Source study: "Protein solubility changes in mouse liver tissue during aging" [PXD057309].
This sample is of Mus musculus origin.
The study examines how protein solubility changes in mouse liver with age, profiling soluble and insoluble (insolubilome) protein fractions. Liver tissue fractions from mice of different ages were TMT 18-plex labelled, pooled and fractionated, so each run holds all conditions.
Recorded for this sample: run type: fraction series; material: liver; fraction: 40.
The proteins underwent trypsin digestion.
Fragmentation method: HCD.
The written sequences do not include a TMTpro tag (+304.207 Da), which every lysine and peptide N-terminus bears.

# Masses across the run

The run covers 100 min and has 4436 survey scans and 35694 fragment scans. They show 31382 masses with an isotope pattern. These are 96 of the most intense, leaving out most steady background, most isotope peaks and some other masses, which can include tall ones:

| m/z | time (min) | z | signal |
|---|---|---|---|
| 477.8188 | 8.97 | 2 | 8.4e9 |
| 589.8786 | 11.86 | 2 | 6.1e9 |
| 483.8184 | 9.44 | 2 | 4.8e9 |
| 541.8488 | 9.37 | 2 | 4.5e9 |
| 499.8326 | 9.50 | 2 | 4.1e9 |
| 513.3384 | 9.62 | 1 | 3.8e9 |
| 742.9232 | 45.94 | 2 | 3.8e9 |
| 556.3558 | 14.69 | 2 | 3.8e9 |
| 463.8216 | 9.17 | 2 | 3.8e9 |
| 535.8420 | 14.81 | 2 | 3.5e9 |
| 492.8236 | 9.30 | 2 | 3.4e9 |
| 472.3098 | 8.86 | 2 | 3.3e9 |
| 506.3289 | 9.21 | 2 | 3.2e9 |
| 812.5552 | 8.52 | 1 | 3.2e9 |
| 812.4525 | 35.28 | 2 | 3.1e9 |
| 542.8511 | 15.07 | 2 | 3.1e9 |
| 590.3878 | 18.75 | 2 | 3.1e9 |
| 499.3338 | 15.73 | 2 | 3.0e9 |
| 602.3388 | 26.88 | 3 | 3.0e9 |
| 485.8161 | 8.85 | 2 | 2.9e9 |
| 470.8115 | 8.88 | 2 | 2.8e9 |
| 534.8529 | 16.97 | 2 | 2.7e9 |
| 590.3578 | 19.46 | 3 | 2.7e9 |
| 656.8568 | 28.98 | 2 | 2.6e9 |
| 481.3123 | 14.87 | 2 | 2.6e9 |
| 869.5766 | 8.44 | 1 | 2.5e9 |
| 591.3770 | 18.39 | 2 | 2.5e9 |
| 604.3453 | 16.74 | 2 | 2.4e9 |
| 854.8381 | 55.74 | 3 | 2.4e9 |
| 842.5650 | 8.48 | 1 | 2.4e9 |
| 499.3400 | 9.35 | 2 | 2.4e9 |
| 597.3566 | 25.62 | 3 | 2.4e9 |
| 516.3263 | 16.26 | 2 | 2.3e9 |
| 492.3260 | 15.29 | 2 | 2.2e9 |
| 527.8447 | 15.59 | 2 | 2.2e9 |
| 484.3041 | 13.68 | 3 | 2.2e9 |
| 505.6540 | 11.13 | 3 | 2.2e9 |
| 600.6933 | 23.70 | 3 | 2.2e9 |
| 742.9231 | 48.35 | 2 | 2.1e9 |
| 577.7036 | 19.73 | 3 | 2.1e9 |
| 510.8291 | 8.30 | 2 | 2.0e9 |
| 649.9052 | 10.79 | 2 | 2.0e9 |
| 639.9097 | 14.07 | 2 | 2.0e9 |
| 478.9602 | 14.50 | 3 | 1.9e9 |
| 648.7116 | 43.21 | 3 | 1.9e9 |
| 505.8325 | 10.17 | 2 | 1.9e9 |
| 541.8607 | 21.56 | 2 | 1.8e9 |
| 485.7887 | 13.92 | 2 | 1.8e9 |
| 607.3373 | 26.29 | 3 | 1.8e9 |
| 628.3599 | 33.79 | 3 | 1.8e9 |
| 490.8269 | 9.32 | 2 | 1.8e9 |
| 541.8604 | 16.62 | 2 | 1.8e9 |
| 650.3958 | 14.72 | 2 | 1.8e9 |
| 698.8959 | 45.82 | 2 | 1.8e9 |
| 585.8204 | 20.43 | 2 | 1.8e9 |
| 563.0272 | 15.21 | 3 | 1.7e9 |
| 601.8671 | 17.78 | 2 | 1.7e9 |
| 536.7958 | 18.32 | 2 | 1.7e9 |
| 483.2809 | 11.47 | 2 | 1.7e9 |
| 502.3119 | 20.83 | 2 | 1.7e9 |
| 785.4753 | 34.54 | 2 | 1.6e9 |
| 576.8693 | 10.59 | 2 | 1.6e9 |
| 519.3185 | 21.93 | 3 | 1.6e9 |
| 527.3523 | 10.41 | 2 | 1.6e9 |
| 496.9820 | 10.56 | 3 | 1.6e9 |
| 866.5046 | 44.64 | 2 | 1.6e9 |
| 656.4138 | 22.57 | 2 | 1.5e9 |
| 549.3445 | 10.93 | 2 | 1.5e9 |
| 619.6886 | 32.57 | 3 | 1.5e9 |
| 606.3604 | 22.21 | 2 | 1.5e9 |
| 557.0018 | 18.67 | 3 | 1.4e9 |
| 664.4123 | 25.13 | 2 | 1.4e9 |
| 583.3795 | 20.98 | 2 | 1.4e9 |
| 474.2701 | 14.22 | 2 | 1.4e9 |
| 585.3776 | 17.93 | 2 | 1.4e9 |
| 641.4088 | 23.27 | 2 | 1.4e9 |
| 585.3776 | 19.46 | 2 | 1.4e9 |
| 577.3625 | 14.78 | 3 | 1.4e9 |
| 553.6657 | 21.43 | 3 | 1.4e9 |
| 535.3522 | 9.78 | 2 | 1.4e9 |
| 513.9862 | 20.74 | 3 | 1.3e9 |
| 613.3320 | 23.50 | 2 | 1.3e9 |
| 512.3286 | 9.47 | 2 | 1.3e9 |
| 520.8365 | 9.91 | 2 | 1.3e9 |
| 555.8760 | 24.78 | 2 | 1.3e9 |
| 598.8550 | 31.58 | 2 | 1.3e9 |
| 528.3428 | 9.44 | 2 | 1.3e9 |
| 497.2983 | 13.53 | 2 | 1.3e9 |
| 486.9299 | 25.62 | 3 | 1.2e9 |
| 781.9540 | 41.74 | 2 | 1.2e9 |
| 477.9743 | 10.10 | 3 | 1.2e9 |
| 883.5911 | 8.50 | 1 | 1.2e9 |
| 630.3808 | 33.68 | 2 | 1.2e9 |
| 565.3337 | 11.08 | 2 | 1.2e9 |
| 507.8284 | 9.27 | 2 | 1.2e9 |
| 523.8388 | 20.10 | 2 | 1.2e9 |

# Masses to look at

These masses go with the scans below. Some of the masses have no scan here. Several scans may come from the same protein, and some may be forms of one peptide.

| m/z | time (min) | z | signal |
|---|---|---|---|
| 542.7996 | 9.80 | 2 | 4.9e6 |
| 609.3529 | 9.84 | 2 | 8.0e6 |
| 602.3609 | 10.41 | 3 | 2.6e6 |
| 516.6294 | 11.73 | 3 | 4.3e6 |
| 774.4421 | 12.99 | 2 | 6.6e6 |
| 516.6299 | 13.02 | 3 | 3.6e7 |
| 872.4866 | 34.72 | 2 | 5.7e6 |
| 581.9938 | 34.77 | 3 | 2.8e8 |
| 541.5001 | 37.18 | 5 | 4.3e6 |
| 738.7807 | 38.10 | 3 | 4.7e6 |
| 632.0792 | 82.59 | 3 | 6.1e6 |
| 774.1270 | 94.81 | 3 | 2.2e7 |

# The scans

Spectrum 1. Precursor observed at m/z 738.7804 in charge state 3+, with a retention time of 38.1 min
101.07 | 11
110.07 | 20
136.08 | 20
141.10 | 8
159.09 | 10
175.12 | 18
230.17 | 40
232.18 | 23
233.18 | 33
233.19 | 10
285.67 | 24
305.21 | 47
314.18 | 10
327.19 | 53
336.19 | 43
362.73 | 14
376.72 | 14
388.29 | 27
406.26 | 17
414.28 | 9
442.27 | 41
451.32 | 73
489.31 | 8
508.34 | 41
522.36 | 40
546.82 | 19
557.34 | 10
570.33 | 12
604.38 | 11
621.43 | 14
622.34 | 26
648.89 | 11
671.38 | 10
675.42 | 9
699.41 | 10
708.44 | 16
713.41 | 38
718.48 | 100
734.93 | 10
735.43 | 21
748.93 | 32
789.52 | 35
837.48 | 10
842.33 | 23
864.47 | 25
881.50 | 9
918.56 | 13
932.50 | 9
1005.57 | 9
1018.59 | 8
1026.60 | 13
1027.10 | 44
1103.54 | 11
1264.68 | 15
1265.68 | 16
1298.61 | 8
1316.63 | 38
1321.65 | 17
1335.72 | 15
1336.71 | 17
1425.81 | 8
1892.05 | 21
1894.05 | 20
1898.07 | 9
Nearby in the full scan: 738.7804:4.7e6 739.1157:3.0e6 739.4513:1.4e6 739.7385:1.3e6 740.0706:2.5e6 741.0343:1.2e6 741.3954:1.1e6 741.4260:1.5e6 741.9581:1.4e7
Ion assignments: y1 +K at 451.32, y2 +G at 508.34, y3 +L at 621.43, y4 +P at 718.48, y5 +A at 789.52, y6 +E at 918.56, b1 +T at 406.26, b3 +SE at 622.34, b4 +L at 735.43, b5 +E at 864.47, b6(2+) +K at 648.89, b7 +E at 1425.81, b7(2+) at 713.41, b8(2+) +A at 748.93, tag ion at 305.21
Ranking:
#1 TSELEKEAPLGK | firm

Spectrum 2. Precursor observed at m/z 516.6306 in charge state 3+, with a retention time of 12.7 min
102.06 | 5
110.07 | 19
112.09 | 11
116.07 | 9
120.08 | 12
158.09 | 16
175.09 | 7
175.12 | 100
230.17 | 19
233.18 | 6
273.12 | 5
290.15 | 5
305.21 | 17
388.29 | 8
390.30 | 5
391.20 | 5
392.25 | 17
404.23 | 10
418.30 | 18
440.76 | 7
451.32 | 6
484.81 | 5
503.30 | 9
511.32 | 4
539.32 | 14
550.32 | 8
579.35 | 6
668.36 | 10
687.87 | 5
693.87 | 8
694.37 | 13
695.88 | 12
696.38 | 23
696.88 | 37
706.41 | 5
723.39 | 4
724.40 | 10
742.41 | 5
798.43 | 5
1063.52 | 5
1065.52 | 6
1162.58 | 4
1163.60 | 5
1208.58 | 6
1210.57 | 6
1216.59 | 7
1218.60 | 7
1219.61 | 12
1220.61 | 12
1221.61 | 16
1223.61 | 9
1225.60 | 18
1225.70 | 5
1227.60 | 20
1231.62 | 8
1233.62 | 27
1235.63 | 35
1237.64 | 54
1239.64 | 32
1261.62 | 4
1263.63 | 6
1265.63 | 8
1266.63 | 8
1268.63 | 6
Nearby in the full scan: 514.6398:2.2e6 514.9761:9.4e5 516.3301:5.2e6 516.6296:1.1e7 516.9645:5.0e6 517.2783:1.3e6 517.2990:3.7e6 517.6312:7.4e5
Ion assignments: y1 +R at 175.12, y2 +D at 290.15, y3 +T at 391.20, y5(2+) +GK at 440.76, b1 +S at 392.25, b2 +F at 539.32, b3 +E at 668.36, b5(2+) +GK at 579.35, y1-17 at 158.09, y2-17 at 273.12, a2 at 511.32, int GKTD at 706.41, immonium E at 102.06, immonium R-17 at 112.09, immonium F at 120.08, tag ion at 305.21
Ranking:
#1 SFEGKTDR | firm

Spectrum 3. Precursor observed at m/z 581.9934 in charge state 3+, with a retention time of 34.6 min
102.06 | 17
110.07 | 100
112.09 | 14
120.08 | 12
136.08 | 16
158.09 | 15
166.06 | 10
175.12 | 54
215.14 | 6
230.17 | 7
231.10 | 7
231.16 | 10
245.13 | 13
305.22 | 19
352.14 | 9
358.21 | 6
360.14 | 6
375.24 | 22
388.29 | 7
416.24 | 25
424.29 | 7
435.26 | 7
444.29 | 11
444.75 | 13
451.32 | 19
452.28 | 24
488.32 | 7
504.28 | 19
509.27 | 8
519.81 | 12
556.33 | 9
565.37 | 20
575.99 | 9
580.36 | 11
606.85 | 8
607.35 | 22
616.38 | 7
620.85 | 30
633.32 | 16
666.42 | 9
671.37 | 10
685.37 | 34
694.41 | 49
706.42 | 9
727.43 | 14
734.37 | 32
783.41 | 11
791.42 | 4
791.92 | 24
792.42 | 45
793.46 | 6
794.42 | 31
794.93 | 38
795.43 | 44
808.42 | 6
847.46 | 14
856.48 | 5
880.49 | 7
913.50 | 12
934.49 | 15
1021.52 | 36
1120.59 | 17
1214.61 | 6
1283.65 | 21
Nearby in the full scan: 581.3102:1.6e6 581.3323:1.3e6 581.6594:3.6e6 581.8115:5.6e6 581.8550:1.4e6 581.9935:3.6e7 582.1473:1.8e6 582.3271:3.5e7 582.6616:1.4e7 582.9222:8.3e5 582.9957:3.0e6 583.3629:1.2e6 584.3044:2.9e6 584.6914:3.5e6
Ion assignments: y1 +R at 175.12, y3 +IS at 375.24, y4 +E at 504.28, y5 +E at 633.32, y6 +T at 734.37, y7 +L at 847.46, y8 +S at 934.49, y9 +S at 1021.52, y10 +V at 1120.59, y11 +Y at 1283.65, b1(2+) +R at 231.16, b7(2+) at 556.33, b8(2+) +E at 620.85, b9(2+) +E at 685.37, y1-17 at 158.09, y2-17 at 245.13, y3-17 at 358.21, b2-17 at 607.35, b3-17 at 706.42, b4-17 at 793.46, b5-17 at 880.49, precursor-18(3+) at 575.99, int TEE at 360.14, immonium E at 102.06, immonium R-17 at 112.09, immonium Y at 136.08, tag ion at 305.22
Ranking:
#1 RYVSSLTEEISR | firm

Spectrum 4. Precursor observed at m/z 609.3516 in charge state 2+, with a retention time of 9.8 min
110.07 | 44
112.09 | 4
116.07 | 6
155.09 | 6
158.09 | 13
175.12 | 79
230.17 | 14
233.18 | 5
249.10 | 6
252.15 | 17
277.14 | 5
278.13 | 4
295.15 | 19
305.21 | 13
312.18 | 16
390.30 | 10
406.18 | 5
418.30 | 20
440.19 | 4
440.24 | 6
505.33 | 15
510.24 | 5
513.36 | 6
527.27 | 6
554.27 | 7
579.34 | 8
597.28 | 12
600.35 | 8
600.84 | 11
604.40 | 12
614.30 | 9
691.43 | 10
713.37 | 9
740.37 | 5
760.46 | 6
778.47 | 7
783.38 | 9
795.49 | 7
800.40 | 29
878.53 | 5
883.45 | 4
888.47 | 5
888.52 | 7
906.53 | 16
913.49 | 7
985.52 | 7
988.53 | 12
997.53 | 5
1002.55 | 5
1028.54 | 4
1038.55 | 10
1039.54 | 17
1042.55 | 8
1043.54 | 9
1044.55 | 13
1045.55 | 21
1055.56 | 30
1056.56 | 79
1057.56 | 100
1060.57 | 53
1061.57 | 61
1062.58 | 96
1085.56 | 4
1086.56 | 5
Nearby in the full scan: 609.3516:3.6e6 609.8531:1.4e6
Ion assignments: y1 +R at 175.12, y2 +H at 312.18, y3 +Q at 440.24, y4 +S at 527.27, y5 +S at 614.30, y6 +V at 713.37, y7 +S at 800.40, b1 +L at 418.30, b2 +S at 505.33, b3 +V at 604.40, b4 +S at 691.43, b5 +S at 778.47, b6 +Q at 906.53, y1-17 at 158.09, y2-17 at 295.15, y4-17 at 510.24, y5-17 at 597.28, y7-17 at 783.38, b5-18 at 760.46, b6-18 at 888.52, a1 at 390.30, a6 at 878.53, precursor-18(2+) at 600.35, precursor-17(2+) at 600.84, int SSQH at 440.19, immonium H at 110.07, immonium R-17 at 112.09, tag ion at 305.21
Ranking:
#1 LSVSSQHR | firm

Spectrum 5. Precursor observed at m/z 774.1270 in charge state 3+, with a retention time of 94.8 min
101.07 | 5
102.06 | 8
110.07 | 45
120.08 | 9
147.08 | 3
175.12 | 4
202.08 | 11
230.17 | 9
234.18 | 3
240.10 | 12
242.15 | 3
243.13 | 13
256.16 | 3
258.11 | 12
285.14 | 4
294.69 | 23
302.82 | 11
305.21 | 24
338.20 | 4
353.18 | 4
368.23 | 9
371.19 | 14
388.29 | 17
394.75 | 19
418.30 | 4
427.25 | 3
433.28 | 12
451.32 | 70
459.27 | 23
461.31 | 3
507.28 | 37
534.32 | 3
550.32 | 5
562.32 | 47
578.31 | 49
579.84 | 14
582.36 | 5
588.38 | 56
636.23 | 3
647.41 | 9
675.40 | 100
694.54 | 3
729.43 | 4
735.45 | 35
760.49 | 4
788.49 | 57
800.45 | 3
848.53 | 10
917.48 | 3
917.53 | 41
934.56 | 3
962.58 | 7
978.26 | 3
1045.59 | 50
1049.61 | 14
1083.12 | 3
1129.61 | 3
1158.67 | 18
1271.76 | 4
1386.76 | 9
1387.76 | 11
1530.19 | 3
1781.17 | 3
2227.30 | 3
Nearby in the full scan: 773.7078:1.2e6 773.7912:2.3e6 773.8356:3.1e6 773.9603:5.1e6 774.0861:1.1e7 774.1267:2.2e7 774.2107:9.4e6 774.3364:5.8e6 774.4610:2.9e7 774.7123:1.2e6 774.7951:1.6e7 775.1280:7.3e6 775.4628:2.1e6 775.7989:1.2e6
Ion assignments: y1 +K at 451.32, y2 +H at 588.38, y2(2+) at 294.69, y3 +F at 735.45, y3(2+) at 368.23, y4 +I at 848.53, y5 +N at 962.58, y6 +S at 1049.61, b1 +Q at 433.28, b2 +E at 562.32, b3 +I at 675.40, b4 +I at 788.49, b5 +E at 917.53, b6 +Q at 1045.59, b7 +L at 1158.67, b8 +L at 1271.76, a2 at 534.32, a3 at 647.41, a4 at 760.49, int SN at 202.08, int EQ-18 at 240.10, int QL at 242.15, int EI at 243.13, int EQ at 258.11, int FH at 285.14, int IEQ-18 at 353.18, int IEQ at 371.19, immonium Q at 101.07, immonium E at 102.06, immonium H at 110.07, immonium F at 120.08, tag ion at 305.21
Ranking:
#1 QEIIEQLLSNIFHK | firm

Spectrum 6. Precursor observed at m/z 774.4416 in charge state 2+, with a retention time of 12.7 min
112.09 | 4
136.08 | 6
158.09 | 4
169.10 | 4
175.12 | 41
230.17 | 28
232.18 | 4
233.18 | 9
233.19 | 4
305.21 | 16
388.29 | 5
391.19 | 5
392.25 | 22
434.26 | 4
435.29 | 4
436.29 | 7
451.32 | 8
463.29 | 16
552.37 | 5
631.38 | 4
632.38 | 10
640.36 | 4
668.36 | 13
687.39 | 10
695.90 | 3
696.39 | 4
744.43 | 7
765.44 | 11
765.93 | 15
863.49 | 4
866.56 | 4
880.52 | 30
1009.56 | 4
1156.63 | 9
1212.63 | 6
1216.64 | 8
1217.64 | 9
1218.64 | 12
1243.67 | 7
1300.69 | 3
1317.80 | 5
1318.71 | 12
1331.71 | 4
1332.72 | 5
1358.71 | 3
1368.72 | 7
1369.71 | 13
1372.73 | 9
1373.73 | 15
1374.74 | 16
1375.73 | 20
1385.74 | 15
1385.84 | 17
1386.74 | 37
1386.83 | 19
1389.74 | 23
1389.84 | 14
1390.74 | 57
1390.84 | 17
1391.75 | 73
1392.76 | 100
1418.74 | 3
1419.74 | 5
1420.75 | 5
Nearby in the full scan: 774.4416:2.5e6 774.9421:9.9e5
The same neutral mass as scan 2, in a different charge state and at about the same time. Recurring here: scan 2's b1, b3, y1 and y3.
Ion assignments: y1 +R at 175.12, y3 +TD at 391.19, y5 +GK at 880.52, y6 +E at 1009.56, y7 +F at 1156.63, b1 +S at 392.25, b3 +FE at 668.36, b7(2+) at 687.39, y1-17 at 158.09, y5-17 at 863.49, a3 at 640.36, precursor-18(2+) at 765.44, precursor-17(2+) at 765.93, immonium R-17 at 112.09, tag ion at 305.21
Ranking:
#1 SFEGKTDR | firm

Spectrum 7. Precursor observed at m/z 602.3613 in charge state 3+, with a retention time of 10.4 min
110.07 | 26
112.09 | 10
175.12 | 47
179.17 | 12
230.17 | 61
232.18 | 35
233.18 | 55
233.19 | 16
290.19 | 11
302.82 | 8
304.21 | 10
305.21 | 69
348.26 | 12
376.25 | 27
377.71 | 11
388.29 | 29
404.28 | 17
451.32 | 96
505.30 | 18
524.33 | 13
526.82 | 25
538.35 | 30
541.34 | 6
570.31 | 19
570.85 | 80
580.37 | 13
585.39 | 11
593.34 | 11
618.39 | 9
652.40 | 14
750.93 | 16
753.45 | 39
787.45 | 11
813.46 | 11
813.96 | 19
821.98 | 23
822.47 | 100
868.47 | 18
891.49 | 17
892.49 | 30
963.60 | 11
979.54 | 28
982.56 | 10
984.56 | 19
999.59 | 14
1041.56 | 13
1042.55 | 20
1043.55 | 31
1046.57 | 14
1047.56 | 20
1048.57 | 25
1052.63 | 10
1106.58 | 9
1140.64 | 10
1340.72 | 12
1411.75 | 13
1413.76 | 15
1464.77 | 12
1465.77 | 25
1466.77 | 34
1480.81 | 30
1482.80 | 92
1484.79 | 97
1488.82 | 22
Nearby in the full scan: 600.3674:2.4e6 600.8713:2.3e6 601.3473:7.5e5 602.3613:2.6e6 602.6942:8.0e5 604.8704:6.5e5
Ion assignments: y1 +K at 451.32, y2 +S at 538.35, y3 +N at 652.40, y4 +T at 753.45, y5 +D at 868.47, b1 +A at 376.25, b2 +E at 505.30, b4 +KD at 1052.63, b4(2+) at 526.82, a1 at 348.26, tag ion at 305.21
Ranking:
#1 AEKDTNSK | firm

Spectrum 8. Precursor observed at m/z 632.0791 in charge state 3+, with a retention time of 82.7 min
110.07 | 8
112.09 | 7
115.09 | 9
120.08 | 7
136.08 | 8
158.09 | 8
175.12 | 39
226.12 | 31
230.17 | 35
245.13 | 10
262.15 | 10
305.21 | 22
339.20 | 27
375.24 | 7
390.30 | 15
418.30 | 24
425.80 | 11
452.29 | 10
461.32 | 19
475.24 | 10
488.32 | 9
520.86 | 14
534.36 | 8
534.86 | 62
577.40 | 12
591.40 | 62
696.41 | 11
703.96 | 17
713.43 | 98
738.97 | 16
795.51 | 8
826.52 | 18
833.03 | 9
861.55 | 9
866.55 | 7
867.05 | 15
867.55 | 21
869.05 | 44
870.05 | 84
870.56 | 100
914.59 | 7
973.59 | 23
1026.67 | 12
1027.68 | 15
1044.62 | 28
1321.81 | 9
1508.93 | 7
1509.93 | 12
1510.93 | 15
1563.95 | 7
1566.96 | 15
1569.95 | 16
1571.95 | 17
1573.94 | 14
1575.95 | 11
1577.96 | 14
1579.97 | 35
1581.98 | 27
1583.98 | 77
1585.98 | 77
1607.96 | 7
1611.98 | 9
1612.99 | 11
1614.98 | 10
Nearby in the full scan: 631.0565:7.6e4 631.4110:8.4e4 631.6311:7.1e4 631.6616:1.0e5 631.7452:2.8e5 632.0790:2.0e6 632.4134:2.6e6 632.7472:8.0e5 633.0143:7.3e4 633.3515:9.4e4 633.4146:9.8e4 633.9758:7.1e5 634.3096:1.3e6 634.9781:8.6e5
Ion assignments: y1 +R at 175.12, y2 +S at 262.15, y3 +L at 375.24, y4 +L at 488.32, y6 +PQ at 713.43, y7 +I at 826.52, y8 +F at 973.59, y9 +A at 1044.62, y10(2+) +K at 738.97, b1 +L at 418.30, b2(2+) +K at 425.80, b3(2+) +A at 461.32, b4(2+) +F at 534.86, b5(2+) +I at 591.40, b7(2+) +PQ at 703.96, y1-17 at 158.09, y2-17 at 245.13, y6-17 at 696.41, a1 at 390.30, int IPQ at 339.20, int IPQL at 452.29, immonium R-17 at 112.09, immonium F at 120.08, tag ion at 305.21
Ranking:
#1 LKAFIPQLLSR | firm

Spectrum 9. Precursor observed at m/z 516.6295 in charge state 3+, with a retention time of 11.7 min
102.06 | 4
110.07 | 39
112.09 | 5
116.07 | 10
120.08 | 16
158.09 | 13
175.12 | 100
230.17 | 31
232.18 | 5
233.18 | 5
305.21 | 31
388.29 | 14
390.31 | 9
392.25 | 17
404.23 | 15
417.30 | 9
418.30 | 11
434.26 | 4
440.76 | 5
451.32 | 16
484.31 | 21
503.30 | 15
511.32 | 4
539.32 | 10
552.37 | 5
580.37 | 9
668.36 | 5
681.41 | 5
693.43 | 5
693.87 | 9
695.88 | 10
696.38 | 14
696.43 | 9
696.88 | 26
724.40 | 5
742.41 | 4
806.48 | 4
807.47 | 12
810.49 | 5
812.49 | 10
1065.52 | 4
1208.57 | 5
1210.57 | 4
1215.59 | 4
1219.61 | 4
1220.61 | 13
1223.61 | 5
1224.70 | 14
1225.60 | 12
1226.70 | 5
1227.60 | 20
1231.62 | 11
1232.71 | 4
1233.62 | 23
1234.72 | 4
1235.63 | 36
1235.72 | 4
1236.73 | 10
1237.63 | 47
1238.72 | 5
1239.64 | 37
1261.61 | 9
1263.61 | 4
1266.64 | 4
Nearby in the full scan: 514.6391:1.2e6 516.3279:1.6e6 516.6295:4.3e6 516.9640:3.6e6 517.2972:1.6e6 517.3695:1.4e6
The same neutral mass as scan 6, in a different charge state. The peaks in common include scan 6's b1, b3 and y1.
Ion assignments: y1 +R at 175.12, y5(2+) at 440.76, b1 +S at 392.25, b2 +F at 539.32, b3 +E at 668.36, y1-17 at 158.09, y4-17 at 806.48, a2 at 511.32, immonium E at 102.06, immonium R-17 at 112.09, immonium F at 120.08, tag ion at 305.21
Ranking:
#1 SFEGKTDR | good

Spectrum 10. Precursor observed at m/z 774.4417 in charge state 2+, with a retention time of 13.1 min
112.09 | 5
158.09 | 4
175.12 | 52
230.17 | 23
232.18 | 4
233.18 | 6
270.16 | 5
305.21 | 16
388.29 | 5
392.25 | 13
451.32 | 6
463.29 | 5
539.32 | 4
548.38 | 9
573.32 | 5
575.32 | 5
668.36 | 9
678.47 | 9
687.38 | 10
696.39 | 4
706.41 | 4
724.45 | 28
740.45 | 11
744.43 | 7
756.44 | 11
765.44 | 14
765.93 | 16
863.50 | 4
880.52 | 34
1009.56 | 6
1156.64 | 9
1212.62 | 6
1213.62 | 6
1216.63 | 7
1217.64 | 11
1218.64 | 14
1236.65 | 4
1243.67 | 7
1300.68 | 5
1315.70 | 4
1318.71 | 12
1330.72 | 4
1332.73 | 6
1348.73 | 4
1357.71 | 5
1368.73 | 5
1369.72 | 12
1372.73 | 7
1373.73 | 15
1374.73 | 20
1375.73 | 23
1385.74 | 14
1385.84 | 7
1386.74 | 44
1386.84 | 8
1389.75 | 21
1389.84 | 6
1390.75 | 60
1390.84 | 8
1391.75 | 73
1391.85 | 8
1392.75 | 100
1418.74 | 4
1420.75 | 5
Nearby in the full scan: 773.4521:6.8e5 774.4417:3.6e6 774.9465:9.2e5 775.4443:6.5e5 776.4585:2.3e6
Same precursor as scan 6 and at about the same time. The peaks in common include that scan's b1, b3, b7(2+), y1, y5, y6 and y7.
Ion assignments: y1 +R at 175.12, y5 at 880.52, y6 +E at 1009.56, y7 +F at 1156.64, b1 +S at 392.25, b2 +F at 539.32, b3 +E at 668.36, b7(2+) at 687.38, y1-17 at 158.09, y5-17 at 863.50, precursor-18(2+) at 765.44, precursor-17(2+) at 765.93, int GKTD at 706.41, immonium R-17 at 112.09, tag ion at 305.21
Ranking:
#1 SFEGKTDR | good

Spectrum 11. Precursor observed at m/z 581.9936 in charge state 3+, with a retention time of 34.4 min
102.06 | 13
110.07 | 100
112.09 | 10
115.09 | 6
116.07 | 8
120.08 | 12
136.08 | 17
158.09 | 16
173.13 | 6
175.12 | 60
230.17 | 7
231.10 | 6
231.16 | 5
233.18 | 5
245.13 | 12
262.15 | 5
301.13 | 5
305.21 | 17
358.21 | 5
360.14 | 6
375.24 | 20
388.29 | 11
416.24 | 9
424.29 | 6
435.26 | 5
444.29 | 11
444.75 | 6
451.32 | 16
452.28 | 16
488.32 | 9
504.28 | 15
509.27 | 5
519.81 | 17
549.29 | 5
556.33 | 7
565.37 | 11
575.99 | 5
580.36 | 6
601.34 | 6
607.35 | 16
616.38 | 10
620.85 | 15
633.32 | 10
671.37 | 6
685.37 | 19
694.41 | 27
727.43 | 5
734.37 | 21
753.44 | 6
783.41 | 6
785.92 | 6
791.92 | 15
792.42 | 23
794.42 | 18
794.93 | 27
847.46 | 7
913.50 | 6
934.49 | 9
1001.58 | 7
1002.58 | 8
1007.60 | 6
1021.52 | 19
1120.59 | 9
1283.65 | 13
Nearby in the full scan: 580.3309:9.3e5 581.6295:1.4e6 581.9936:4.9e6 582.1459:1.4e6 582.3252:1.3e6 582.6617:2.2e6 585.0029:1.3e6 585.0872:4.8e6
Same precursor as scan 3 and at about the same time. Shared peaks include scan 3's y4, y5, y6, y7, y8, y9, y10 and y11.
Ion assignments: y1 +R at 175.12, y2 +S at 262.15, y3 +I at 375.24, y4 +E at 504.28, y5 +E at 633.32, y6 +T at 734.37, y7 +L at 847.46, y8 +S at 934.49, y9 +S at 1021.52, y10 +V at 1120.59, y11 +Y at 1283.65, b1(2+) +R at 231.16, b7(2+) at 556.33, b8(2+) +E at 620.85, b9(2+) +E at 685.37, y1-17 at 158.09, y2-17 at 245.13, y3-17 at 358.21, b2-17 at 607.35, precursor-18(3+) at 575.99, int TEE at 360.14, immonium E at 102.06, immonium R-17 at 112.09, immonium Y at 136.08, tag ion at 305.21
Ranking:
#1 RYVSSLTEEISR | firm

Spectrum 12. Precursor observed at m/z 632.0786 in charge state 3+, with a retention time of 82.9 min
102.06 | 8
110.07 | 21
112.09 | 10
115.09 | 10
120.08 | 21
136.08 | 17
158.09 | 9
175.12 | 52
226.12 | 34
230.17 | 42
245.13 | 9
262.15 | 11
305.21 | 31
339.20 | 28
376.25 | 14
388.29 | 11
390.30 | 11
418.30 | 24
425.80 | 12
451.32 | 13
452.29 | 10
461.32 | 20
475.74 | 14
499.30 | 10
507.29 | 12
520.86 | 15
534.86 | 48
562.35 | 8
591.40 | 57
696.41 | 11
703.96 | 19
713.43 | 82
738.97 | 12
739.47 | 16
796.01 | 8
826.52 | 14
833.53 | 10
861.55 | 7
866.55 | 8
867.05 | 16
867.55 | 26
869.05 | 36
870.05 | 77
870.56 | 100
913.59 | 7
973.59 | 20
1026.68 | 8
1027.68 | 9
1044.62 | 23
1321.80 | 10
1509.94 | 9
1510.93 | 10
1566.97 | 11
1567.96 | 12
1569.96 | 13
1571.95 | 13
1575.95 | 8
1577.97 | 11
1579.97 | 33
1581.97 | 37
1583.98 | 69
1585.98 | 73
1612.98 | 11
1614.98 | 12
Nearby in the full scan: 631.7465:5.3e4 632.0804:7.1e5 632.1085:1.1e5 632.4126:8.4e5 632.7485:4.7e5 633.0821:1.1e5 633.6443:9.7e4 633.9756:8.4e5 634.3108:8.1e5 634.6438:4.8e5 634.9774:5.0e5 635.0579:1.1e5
Same precursor as scan 8 and at about the same time. Shared peaks include that scan's b7(2+), y1, y2, y6, y7, y8, y9 and y10(2+).
Ion assignments: y1 +R at 175.12, y2 +S at 262.15, y6 at 713.43, y7 +I at 826.52, y8 +F at 973.59, y9 +A at 1044.62, y10(2+) +K at 738.97, b1 +L at 418.30, b2(2+) +K at 425.80, b3(2+) +A at 461.32, b4(2+) +F at 534.86, b5(2+) +I at 591.40, b7(2+) +PQ at 703.96, y1-17 at 158.09, y2-17 at 245.13, y6-17 at 696.41, a1 at 390.30, int IPQ at 339.20, int IPQL at 452.29, immonium R-17 at 112.09, immonium F at 120.08, tag ion at 305.21, y10(2+) M+1 at 739.47
Ranking:
#1 LKAFIPQLLSR | firm

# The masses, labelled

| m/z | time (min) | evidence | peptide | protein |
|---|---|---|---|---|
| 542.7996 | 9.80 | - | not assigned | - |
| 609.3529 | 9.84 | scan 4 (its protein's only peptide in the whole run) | LSVSSQHR | Nat8b-ps (or a close relative) (rests on one peptide) |
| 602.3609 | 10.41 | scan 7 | AEKDTNSK | Rsf1 |
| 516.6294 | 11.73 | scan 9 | SFEGKTDR | Ide |
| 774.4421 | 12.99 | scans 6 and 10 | SFEGKTDR | Ide |
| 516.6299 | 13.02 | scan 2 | SFEGKTDR | Ide |
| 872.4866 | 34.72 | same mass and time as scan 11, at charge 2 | RYVSSLTEEISR | Lman1 |
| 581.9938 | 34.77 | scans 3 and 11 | RYVSSLTEEISR | Lman1 |
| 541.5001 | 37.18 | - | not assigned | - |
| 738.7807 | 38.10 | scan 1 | TSELEKEAPLGK | Rsf1 |
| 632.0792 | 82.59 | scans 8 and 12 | LKAFIPQLLSR | Ide |
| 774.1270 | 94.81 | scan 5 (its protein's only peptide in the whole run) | QEIIEQLLSNIFHK | Ppp6r3 (rests on one peptide) |

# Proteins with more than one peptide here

- Scans 1 and 7: 2 peptides of Remodeling and spacing factor 1 (Rsf1, E9PWW9). These scans cover residues 504-515 and 829-836 of its 1441 residues.
- Scans 2, 6, 8, 9, 10 and 12: 2 peptides of Insulin-degrading enzyme (Ide, Q9JHR7). These scans cover residues 484-491 and 712-722 of its 1019 residues.